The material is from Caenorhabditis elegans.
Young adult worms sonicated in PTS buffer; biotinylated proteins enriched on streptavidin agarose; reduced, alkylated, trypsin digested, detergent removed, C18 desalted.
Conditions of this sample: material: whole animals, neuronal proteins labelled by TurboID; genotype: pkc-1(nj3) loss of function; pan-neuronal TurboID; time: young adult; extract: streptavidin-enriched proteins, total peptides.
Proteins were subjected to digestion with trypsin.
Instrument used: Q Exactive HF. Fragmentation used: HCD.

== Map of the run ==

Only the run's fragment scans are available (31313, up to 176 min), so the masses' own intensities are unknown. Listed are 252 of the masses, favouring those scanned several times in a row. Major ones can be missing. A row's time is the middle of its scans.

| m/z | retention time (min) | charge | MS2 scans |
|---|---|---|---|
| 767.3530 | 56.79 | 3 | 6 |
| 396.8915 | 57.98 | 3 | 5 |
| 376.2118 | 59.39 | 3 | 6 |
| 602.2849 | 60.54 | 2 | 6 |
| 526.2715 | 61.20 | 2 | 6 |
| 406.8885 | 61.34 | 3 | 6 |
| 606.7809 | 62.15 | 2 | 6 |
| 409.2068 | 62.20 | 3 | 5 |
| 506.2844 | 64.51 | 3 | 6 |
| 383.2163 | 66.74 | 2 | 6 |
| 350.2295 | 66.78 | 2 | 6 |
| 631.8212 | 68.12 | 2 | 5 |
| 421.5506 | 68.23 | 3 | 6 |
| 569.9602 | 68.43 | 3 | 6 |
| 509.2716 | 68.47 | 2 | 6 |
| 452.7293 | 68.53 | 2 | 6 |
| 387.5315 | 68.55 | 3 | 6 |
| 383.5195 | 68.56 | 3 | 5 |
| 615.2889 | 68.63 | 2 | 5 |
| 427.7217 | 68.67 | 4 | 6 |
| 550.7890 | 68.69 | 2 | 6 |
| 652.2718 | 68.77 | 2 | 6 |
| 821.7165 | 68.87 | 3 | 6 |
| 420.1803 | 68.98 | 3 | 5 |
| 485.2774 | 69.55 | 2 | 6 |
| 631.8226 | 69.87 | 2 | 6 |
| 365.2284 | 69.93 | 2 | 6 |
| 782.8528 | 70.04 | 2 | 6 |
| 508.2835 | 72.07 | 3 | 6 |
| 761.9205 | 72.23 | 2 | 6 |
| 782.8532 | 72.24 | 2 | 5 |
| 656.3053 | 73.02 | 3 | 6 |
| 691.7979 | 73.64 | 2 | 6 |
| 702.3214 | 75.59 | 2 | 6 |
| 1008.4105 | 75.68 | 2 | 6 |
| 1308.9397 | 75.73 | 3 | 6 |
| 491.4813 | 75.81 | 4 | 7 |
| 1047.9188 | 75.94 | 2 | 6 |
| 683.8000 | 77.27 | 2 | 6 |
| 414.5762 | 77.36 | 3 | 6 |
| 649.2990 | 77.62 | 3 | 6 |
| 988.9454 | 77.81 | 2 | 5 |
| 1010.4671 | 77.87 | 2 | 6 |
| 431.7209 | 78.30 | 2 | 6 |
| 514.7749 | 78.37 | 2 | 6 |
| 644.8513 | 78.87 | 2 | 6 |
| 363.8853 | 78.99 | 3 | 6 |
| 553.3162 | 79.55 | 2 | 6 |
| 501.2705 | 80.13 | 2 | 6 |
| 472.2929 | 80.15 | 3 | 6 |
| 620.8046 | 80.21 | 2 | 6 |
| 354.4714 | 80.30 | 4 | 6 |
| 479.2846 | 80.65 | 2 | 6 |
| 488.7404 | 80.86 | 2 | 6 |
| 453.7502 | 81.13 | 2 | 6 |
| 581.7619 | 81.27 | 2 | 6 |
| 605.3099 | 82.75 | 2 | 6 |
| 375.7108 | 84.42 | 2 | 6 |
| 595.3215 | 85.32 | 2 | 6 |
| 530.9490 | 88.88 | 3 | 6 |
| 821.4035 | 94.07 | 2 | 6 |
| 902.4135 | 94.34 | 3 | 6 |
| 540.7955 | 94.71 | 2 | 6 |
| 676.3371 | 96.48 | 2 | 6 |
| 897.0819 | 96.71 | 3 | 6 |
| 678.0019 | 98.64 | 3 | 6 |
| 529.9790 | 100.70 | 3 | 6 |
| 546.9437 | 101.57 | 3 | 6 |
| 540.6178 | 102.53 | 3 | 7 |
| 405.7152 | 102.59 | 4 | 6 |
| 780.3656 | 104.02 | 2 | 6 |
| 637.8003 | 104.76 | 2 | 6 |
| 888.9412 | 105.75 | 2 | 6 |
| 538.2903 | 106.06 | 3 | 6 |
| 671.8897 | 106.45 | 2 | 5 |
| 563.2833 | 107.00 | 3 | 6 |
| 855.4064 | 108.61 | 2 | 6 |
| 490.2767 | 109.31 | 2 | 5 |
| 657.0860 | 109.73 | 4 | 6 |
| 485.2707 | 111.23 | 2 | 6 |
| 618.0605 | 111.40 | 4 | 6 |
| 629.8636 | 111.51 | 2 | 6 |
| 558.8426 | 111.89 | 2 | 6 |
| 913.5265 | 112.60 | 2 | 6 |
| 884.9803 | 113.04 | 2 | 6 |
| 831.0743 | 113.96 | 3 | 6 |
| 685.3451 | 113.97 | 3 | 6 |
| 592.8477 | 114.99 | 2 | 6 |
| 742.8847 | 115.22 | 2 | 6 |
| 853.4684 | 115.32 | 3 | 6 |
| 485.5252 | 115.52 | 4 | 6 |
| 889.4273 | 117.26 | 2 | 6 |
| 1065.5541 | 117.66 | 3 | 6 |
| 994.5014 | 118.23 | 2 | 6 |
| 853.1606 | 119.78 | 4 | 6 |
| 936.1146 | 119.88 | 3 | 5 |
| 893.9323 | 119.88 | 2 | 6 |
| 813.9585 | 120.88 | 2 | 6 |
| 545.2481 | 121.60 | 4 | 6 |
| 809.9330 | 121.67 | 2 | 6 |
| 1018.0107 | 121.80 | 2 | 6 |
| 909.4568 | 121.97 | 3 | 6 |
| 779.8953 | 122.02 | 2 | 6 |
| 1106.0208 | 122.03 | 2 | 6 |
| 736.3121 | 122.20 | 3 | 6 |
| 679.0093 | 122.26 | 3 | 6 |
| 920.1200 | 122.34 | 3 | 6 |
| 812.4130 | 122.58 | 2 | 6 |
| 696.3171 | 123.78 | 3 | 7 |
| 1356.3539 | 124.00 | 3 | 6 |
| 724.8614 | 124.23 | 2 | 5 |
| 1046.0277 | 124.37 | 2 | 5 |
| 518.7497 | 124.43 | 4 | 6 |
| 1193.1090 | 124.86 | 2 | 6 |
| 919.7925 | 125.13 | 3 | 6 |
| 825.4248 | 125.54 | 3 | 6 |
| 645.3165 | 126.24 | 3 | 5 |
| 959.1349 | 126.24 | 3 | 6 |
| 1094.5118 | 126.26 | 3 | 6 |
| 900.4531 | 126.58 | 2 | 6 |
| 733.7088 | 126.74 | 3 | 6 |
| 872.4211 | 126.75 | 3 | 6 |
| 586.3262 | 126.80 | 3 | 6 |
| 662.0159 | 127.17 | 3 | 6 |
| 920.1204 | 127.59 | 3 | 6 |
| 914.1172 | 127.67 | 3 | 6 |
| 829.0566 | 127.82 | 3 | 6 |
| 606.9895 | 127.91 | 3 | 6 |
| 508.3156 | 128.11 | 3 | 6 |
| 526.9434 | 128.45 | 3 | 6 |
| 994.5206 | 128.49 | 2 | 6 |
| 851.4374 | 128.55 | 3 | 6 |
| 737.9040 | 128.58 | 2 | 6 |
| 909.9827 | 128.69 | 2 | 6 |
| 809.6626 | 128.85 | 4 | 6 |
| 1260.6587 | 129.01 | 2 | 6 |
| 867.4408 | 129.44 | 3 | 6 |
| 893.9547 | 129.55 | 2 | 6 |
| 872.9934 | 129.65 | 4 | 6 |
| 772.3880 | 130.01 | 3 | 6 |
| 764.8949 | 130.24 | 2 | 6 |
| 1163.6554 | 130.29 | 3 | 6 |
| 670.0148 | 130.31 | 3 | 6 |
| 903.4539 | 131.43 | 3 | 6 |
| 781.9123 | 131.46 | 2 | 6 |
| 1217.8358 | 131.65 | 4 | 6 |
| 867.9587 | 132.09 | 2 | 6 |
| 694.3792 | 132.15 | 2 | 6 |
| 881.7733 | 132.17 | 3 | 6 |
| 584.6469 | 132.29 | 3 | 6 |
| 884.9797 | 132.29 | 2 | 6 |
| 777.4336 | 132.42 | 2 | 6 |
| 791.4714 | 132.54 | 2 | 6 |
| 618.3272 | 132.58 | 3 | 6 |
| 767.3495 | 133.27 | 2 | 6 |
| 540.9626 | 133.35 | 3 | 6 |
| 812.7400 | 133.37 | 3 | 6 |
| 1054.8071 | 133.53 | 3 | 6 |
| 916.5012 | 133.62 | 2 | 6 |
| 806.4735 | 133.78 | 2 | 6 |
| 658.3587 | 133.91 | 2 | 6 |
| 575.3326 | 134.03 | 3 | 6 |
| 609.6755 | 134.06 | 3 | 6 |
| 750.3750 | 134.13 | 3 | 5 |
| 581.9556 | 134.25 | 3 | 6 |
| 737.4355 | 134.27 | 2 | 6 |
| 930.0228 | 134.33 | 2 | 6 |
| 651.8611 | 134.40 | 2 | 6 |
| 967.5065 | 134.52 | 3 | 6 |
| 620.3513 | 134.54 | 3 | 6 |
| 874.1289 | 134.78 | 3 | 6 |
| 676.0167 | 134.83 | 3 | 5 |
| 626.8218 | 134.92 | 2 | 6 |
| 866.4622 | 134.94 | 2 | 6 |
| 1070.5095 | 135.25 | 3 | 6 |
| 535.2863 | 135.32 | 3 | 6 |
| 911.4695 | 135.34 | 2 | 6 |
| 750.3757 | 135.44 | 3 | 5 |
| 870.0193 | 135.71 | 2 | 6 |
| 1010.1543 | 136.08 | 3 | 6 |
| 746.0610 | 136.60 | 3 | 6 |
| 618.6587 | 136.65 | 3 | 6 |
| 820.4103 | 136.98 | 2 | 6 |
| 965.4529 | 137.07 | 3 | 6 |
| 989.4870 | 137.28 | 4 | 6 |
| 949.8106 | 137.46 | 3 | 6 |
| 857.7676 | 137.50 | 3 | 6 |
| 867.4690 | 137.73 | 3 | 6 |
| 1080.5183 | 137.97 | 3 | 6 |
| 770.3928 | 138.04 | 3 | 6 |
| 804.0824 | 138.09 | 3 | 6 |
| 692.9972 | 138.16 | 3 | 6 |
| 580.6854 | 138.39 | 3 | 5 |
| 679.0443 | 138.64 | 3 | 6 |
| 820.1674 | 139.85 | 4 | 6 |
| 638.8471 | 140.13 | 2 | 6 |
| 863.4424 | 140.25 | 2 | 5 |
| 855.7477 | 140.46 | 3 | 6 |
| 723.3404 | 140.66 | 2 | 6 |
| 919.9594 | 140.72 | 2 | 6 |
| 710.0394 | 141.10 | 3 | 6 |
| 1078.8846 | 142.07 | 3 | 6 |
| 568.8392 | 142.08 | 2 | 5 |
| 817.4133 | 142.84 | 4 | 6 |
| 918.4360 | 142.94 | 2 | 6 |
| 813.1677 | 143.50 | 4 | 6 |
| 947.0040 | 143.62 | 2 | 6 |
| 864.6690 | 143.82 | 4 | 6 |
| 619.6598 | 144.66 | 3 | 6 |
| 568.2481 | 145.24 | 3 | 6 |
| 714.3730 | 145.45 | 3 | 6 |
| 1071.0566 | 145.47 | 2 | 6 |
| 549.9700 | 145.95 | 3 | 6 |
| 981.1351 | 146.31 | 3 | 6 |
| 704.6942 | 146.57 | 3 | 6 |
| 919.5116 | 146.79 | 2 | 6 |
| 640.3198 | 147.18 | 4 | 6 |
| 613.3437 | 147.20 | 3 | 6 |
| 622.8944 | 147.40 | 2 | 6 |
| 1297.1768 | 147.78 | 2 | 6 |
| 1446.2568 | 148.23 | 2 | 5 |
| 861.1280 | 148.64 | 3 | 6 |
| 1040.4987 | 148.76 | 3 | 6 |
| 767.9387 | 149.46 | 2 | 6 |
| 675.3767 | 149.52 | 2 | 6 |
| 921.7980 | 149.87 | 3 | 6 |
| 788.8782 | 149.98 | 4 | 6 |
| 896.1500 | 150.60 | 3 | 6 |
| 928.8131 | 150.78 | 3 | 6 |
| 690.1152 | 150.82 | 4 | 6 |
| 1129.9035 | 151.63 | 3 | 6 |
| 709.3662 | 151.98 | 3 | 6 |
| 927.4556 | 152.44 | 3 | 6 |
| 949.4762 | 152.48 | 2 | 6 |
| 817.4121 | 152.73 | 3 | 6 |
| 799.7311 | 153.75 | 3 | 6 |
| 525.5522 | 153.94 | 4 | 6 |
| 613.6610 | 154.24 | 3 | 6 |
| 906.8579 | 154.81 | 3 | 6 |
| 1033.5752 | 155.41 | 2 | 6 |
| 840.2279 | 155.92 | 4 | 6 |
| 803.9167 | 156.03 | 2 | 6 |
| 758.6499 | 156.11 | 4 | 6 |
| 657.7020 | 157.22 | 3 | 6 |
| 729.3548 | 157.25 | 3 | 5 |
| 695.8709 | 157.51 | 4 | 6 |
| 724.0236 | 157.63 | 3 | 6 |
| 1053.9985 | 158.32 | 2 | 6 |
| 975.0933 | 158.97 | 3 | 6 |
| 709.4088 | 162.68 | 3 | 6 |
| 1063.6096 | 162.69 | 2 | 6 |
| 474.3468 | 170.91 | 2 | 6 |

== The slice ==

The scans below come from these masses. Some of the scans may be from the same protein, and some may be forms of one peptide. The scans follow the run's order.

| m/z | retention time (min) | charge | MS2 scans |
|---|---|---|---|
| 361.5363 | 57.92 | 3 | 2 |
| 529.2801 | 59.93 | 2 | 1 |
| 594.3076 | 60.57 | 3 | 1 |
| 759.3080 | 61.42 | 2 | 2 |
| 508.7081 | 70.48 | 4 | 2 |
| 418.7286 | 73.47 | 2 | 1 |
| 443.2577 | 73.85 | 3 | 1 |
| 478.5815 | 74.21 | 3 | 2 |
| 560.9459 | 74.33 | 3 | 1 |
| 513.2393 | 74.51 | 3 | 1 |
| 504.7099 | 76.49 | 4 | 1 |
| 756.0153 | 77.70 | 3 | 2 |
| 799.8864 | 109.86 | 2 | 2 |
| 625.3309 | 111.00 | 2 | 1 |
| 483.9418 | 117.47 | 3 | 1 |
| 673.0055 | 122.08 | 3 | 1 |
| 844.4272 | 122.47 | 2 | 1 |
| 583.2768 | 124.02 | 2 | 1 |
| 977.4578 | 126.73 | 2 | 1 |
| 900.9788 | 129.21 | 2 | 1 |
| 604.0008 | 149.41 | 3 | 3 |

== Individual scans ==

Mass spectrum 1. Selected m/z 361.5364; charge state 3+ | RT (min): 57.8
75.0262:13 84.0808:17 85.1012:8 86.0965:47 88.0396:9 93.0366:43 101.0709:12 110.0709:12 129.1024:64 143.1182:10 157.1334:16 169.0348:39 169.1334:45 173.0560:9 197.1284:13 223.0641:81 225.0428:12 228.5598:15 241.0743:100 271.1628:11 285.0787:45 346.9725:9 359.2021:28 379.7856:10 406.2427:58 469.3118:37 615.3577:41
Assignment: DGVPVQKPSR
Confidence: fairly confident
Protein: 10-formyltetrahydrofolate dehydrogenase (alh-3, G5ECV9)
Labelled peaks: 84.0808 = imm. K-17, 88.0396 = a1, 101.0709 = imm. Q, 173.0560 = b2, 271.1628 = y7^3+, 359.2021 = y3, 406.2427 = y7^2+, 615.3577 = y5

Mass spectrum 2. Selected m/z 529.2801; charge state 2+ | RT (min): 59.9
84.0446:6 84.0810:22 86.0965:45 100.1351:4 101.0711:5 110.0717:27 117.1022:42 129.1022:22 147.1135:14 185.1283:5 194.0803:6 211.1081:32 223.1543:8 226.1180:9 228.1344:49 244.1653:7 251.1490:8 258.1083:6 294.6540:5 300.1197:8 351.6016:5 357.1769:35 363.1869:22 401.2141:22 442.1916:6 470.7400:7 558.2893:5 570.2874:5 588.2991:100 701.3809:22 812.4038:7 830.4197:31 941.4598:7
Assignment: VQEIPQSEK
Confidence: confident
Protein: GDP-mannose 4,6 dehydratase 1 (bre-1, Q18801)
Labelled peaks: 84.0446 = imm. E-18, 84.0810 = imm. K-17, 86.0965 = imm. L/I, 101.0711 = imm. Q, 129.1022 = y1-18, 147.1135 = y1, 211.1081 = b2-17, 226.1180 = internal PQ, 228.1344 = b2, 258.1083 = internal QE, 294.6540 = y5^2+, 357.1769 = b3, 363.1869 = y3, 442.1916 = internal PQSE, 470.7400 = y8-18^2+, 570.2874 = y5-18, 588.2991 = y5, 701.3809 = y6, 812.4038 = y7-18, 830.4197 = y7, 941.4598 = y8-17

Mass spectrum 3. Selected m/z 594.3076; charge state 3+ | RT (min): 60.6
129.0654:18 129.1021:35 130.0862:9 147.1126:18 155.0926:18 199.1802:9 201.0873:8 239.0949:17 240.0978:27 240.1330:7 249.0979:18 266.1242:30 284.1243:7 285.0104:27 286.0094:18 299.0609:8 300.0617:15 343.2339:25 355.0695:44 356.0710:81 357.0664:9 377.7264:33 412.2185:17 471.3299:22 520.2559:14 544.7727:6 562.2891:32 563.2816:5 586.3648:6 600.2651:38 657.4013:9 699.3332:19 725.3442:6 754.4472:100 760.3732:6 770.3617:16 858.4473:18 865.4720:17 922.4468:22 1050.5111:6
Assignment: [Acetyl]-AEKNDVAEQPADKPVK
Confidence: confident
Protein: CSD domain-containing protein (cey-1, O62213)
Labelled peaks: 129.1021 = y1-18, 130.0862 = y1-17, 147.1126 = y1, 284.1243 = internal PAD, 343.2339 = y3, 377.7264 = y7^2+, 412.2185 = internal PADK, 471.3299 = y4, 586.3648 = y5, 600.2651 = b5, 657.4013 = y6, 699.3332 = b6, 754.4472 = y7, 770.3617 = b7, 865.4720 = y8-17

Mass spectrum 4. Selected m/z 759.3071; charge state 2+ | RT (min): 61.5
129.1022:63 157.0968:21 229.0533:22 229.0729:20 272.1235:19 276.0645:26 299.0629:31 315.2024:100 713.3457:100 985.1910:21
Assignment: GVDC[Carbamidomethyl]DEEPEGDPAK
Confidence: fairly confident
Protein: DNA-directed RNA polymerases I and III subunit RPAC1 (rpac-40, Q9UAY9)
Labelled peaks: 129.1022 = a2, 157.0968 = b2, 272.1235 = b3, 276.0645 = internal DC[Carbamidomethyl], 315.2024 = y3, 713.3457 = y7

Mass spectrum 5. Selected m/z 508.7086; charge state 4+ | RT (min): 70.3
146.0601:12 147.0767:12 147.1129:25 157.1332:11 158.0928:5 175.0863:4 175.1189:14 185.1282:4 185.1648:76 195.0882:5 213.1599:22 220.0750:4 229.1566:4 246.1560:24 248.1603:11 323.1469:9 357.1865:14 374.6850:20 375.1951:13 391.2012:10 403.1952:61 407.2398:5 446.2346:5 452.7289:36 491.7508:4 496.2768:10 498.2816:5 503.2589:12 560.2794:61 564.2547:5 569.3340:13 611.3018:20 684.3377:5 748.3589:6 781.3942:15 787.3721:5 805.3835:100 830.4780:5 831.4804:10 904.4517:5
Assignment: unassigned

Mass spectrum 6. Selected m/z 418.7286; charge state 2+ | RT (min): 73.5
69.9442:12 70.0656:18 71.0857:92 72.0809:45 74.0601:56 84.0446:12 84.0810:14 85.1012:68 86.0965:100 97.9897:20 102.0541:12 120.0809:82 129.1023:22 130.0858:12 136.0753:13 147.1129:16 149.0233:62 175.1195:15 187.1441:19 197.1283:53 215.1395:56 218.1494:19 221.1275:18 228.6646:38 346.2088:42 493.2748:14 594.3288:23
Assignment: EITFGAAK
Confidence: fairly confident
Protein: T-complex protein 1 subunit epsilon (cct-5, P47209)
Labelled peaks: 74.0601 = imm. T, 84.0446 = imm. E-18, 84.0810 = imm. K-17, 86.0965 = imm. L/I, 102.0541 = a1, 120.0809 = imm. F, 129.1023 = y1-18, 130.0858 = y1-17, 147.1129 = y1, 215.1395 = a2, 218.1494 = y2, 346.2088 = y4, 493.2748 = y5, 594.3288 = y6

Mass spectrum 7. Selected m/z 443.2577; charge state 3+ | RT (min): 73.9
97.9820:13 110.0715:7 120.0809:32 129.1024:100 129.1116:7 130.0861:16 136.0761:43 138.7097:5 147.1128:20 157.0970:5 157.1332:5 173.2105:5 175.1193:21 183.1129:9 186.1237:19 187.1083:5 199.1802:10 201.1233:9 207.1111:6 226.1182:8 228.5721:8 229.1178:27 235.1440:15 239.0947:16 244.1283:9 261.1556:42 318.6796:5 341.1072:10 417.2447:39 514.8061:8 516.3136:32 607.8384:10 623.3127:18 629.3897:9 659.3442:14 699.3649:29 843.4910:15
Assignment: IDAGKDVIVGVNK
Confidence: confident
Protein: Probable methylmalonyl-CoA mutase, mitochondrial (mmcm-1, Q23381)
Labelled peaks: 129.1024 = y1-18, 130.0861 = y1-17, 147.1128 = y1, 157.0970 = internal VG, 186.1237 = internal GK, 201.1233 = a2, 229.1178 = b2, 244.1283 = y2-17, 261.1556 = y2, 417.2447 = y4, 514.8061 = y10^2+, 516.3136 = y5, 607.8384 = y12^2+, 699.3649 = b7, 843.4910 = y8

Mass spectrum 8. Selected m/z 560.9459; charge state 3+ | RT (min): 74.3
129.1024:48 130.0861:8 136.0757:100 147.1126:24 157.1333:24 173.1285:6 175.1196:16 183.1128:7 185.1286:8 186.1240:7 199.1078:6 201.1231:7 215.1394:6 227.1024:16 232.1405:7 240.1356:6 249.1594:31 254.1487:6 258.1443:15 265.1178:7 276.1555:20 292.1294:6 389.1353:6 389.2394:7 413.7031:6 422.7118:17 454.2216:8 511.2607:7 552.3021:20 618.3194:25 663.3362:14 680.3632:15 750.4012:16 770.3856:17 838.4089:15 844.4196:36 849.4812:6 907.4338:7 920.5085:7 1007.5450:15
Assignment: KHALTGDDYQYLEK
Confidence: fairly confident
Protein: Calponin-homology (CH) domain-containing protein (cpt-2, G5ECS9)
Labelled peaks: 129.1024 = y1-18, 130.0861 = y1-17, 136.0757 = imm. Y, 147.1126 = y1, 258.1443 = y2-18, 276.1555 = y2, 389.2394 = y3, 413.7031 = y6-17^2+, 552.3021 = y4, 663.3362 = y5-17, 680.3632 = y5, 838.4089 = b8

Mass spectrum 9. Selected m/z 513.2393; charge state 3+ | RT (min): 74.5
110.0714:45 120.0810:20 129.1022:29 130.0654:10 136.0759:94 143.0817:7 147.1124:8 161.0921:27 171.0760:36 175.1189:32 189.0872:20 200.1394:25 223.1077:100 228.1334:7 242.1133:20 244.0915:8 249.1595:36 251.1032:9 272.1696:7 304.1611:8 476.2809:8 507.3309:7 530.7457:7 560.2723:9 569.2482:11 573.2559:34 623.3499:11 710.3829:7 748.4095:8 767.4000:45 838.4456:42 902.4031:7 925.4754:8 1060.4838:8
Assignment: SYNLGTDTIHTC[Carbamidomethyl]R
Confidence: fairly confident
Protein: DDB1- and CUL4-associated factor 13 (dcaf-13, Q23494)
Labelled peaks: 110.0714 = imm. H, 136.0759 = imm. Y, 175.1189 = y1, 200.1394 = internal NL-28, 223.1077 = a2, 228.1334 = internal NL, 251.1032 = b2, 530.7457 = y9^2+, 573.2559 = y4, 1060.4838 = y9

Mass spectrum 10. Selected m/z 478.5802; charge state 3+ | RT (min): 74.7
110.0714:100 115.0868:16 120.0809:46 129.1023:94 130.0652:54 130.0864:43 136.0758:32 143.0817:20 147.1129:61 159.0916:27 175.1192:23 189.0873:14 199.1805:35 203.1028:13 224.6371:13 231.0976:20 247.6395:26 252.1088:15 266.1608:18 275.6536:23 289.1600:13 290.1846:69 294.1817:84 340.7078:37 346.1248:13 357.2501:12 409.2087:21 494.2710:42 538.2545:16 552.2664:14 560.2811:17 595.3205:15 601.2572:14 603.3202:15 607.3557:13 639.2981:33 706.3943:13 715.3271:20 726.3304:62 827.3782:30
Assignment: HKLDITSTEDFK
Confidence: confident
Protein: T-complex protein 1 subunit epsilon (cct-5, P47209)
Labelled peaks: 110.0714 = imm. H, 120.0809 = imm. F, 129.1023 = y1-18, 130.0864 = y1-17, 147.1129 = y1, 189.0873 = internal TS, 203.1028 = internal TE-28, 231.0976 = internal TE, 247.6395 = b4^2+, 266.1608 = b2, 294.1817 = y2, 346.1248 = internal TED, 409.2087 = y3, 494.2710 = b4, 538.2545 = y4, 607.3557 = b5, 639.2981 = y5, 726.3304 = y6, 827.3782 = y7

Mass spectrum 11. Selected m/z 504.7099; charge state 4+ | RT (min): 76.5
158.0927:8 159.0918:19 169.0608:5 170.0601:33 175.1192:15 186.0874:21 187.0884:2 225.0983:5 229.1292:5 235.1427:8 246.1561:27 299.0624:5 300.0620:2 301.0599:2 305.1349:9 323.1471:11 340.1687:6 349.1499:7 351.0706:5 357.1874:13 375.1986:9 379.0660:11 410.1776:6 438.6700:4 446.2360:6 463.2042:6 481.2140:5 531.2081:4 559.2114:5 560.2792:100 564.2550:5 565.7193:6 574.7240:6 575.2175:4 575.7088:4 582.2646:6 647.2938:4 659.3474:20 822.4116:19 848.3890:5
Assignment: none found

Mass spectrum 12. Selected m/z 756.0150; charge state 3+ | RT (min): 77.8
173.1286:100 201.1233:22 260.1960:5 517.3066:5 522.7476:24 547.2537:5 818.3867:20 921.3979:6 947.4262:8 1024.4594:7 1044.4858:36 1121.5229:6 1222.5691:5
Assignment: TVGADDKGYVDTPEGDEEQLK
Confidence: fairly confident
Protein: Cathepsin L-like (cpl-1, O45734)
Labelled peaks: 173.1286 = a2, 201.1233 = b2, 260.1960 = y2, 517.3066 = y4, 522.7476 = y9^2+, 818.3867 = y7, 947.4262 = y8, 1024.4594 = y19-18^2+, 1044.4858 = y9, 1121.5229 = b11, 1222.5691 = b12

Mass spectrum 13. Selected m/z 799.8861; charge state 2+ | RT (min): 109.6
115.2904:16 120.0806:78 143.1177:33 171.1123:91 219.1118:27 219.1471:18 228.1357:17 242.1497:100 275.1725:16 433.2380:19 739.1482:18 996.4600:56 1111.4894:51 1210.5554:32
Assignment: GIAFVDFDTEASAQK
Confidence: confident
Protein: Spliceosome associated factor 3, U4/U6 recycling protein (sart-3, Q17430)
Labelled peaks: 120.0806 = imm. F, 143.1177 = a2, 171.1123 = b2, 219.1118 = internal AF, 242.1497 = b3, 275.1725 = y2, 433.2380 = y4, 996.4600 = y9, 1111.4894 = y10, 1210.5554 = y11

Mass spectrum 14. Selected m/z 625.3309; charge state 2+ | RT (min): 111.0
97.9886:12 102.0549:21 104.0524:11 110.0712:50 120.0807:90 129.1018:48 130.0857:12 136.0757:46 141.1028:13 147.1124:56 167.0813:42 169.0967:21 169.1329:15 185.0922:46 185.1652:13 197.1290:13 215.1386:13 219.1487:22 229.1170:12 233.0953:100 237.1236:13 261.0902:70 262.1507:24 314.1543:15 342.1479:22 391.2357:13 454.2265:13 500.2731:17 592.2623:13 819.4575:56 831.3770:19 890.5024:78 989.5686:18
Assignment: EMVASDIILMK
Confidence: confident
Protein: GDP-mannose 4,6 dehydratase 1 (bre-1, Q18801)
Labelled peaks: 102.0549 = a1, 104.0524 = imm. M, 129.1018 = y1-18, 130.0857 = y1-17, 147.1124 = y1, 229.1170 = internal DI, 233.0953 = a2, 261.0902 = b2, 342.1479 = b3-18, 391.2357 = y3, 819.4575 = y7, 890.5024 = y8, 989.5686 = y9

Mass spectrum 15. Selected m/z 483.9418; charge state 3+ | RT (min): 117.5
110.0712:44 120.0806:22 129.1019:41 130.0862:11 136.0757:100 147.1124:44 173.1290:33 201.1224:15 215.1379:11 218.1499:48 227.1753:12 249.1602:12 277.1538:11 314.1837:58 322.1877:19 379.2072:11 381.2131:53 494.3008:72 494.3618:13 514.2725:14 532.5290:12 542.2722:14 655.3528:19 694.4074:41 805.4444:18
Assignment: ALHGYLTSLLYAK
Confidence: confident
Protein: Proteasome subunit beta (pbs-7, P90868)
Labelled peaks: 110.0712 = imm. H, 129.1019 = y1-18, 130.0862 = y1-17, 136.0757 = imm. Y, 147.1124 = y1, 201.1224 = y2-17, 215.1379 = internal LT, 218.1499 = y2, 227.1753 = internal LL, 249.1602 = internal YL-28, 277.1538 = internal YL, 322.1877 = b3, 379.2072 = b4, 381.2131 = y3, 494.3008 = y4, 542.2722 = b5, 655.3528 = b6, 694.4074 = y6

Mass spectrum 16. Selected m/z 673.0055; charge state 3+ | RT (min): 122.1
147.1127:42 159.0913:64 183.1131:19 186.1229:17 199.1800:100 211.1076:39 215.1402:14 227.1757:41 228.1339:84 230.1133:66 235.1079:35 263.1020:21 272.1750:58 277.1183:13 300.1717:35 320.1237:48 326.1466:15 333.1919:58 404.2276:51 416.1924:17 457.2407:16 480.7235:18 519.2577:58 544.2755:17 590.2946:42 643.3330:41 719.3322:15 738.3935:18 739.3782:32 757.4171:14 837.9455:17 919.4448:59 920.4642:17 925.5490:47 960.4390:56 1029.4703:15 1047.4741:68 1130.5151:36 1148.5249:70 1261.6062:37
Assignment: unidentified

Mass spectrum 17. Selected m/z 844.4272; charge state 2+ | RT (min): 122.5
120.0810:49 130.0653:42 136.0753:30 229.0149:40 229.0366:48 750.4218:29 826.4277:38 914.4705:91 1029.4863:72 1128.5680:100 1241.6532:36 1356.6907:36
Assignment: GFQNIVDAYGIATYR
Confidence: fairly confident
Protein: V-type proton ATPase 116 kDa subunit a 1 (unc-32, P30628)
Labelled peaks: 120.0810 = imm. F, 136.0753 = imm. Y, 914.4705 = y8, 1029.4863 = y9, 1128.5680 = y10, 1241.6532 = y11

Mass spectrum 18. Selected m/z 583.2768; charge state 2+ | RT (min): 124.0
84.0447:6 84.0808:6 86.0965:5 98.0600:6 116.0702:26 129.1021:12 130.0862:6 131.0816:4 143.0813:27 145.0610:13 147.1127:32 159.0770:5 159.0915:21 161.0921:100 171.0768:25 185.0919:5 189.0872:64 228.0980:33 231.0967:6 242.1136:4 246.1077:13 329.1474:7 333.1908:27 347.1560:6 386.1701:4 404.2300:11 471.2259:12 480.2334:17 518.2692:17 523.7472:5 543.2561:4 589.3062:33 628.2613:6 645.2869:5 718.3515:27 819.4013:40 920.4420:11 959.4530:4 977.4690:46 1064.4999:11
Assignment: unidentified

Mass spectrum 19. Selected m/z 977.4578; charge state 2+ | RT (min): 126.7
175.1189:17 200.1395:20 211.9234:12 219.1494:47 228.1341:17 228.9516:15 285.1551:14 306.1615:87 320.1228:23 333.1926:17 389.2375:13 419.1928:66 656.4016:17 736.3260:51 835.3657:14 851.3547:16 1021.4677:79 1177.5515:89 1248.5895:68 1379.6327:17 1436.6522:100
Assignment: VFGDVGMAGVAVDSVEDMR
Confidence: confident
Protein: Probable methylmalonyl-CoA mutase, mitochondrial (mmcm-1, Q23381)
Labelled peaks: 175.1189 = y1, 219.1494 = a2, 228.1341 = internal AGV, 306.1615 = y2, 320.1228 = internal FGD, 419.1928 = b4, 736.3260 = y6, 851.3547 = y7, 1021.4677 = y9, 1177.5515 = y11, 1248.5895 = y12, 1379.6327 = y13, 1436.6522 = y14

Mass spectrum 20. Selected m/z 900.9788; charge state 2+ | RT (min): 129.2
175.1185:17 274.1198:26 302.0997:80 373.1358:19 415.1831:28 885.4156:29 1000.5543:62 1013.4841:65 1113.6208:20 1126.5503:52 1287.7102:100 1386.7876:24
Assignment: DGEIVSSLSGVVQQLNR
Confidence: fairly confident
Protein: Exosome complex component RRP4 homolog (exos-2, Q95XD0)
Labelled peaks: 175.1185 = y1, 302.0997 = b3, 415.1831 = b4, 1000.5543 = y9, 1113.6208 = y10, 1287.7102 = y12, 1386.7876 = y13

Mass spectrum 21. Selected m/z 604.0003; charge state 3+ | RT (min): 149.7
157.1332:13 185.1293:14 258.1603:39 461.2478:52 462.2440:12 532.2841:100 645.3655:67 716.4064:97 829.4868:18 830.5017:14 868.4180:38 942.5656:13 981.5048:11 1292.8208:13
Assignment: WVGGPEIELLAIATNAR
Confidence: fairly confident
Protein: T-complex protein 1 subunit epsilon (cct-5, P47209)
Labelled peaks: 157.1332 = internal LA-28, 185.1293 = internal LA, 258.1603 = a2, 461.2478 = y4, 532.2841 = y5, 645.3655 = y6, 716.4064 = y7, 829.4868 = y8, 868.4180 = b8, 942.5656 = y9, 981.5048 = b9

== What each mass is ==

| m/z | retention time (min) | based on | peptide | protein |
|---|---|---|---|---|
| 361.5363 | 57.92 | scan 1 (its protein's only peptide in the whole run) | DGVPVQKPSR | alh-3 (rests on one peptide) |
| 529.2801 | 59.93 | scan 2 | VQEIPQSEK | bre-1 |
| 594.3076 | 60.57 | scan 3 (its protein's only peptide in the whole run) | [Acetyl]-AEKNDVAEQPADKPVK | cey-1 (rests on one peptide) |
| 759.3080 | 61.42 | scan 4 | GVDC[Carbamidomethyl]DEEPEGDPAK | rpac-40 |
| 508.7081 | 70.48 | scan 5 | not assigned | - |
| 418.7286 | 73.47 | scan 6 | EITFGAAK | cct-5 |
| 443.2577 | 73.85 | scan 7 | IDAGKDVIVGVNK | mmcm-1 |
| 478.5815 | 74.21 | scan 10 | HKLDITSTEDFK | cct-5 |
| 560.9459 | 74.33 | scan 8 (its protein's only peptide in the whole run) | KHALTGDDYQYLEK | cpt-2 (rests on one peptide) |
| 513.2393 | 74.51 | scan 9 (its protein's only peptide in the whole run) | SYNLGTDTIHTC[Carbamidomethyl]R | dcaf-13 (rests on one peptide) |
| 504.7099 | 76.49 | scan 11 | not assigned | - |
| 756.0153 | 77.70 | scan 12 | TVGADDKGYVDTPEGDEEQLK | cpl-1 |
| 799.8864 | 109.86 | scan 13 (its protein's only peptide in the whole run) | GIAFVDFDTEASAQK | sart-3 (rests on one peptide) |
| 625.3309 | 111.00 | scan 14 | EMVASDIILMK | bre-1 |
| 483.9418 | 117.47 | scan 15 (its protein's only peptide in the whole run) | ALHGYLTSLLYAK | pbs-7 (rests on one peptide) |
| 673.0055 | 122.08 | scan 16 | not assigned | - |
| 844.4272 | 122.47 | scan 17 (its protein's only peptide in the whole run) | GFQNIVDAYGIATYR | unc-32 (rests on one peptide) |
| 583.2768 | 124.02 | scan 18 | not assigned | - |
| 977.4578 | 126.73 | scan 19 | VFGDVGMAGVAVDSVEDMR | mmcm-1 |
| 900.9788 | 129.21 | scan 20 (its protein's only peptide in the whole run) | DGEIVSSLSGVVQQLNR | exos-2 (rests on one peptide) |
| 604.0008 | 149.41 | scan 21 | WVGGPEIELLAIATNAR | cct-5 |

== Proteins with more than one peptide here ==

- Scans 2 and 14: 2 peptides of GDP-mannose 4,6 dehydratase 1 (bre-1, Q18801). These scans cover residues 190-198 and 384-394 of its 399 residues.
- Scans 6, 10 and 21: 3 peptides of T-complex protein 1 subunit epsilon (cct-5, P47209). These scans cover residues 263-274, 323-339 and 360-367 of its 542 residues.
- Scans 7 and 19: 2 peptides of Probable methylmalonyl-CoA mutase, mitochondrial (mmcm-1, Q23381). These scans cover residues 145-163 and 471-483 of its 744 residues.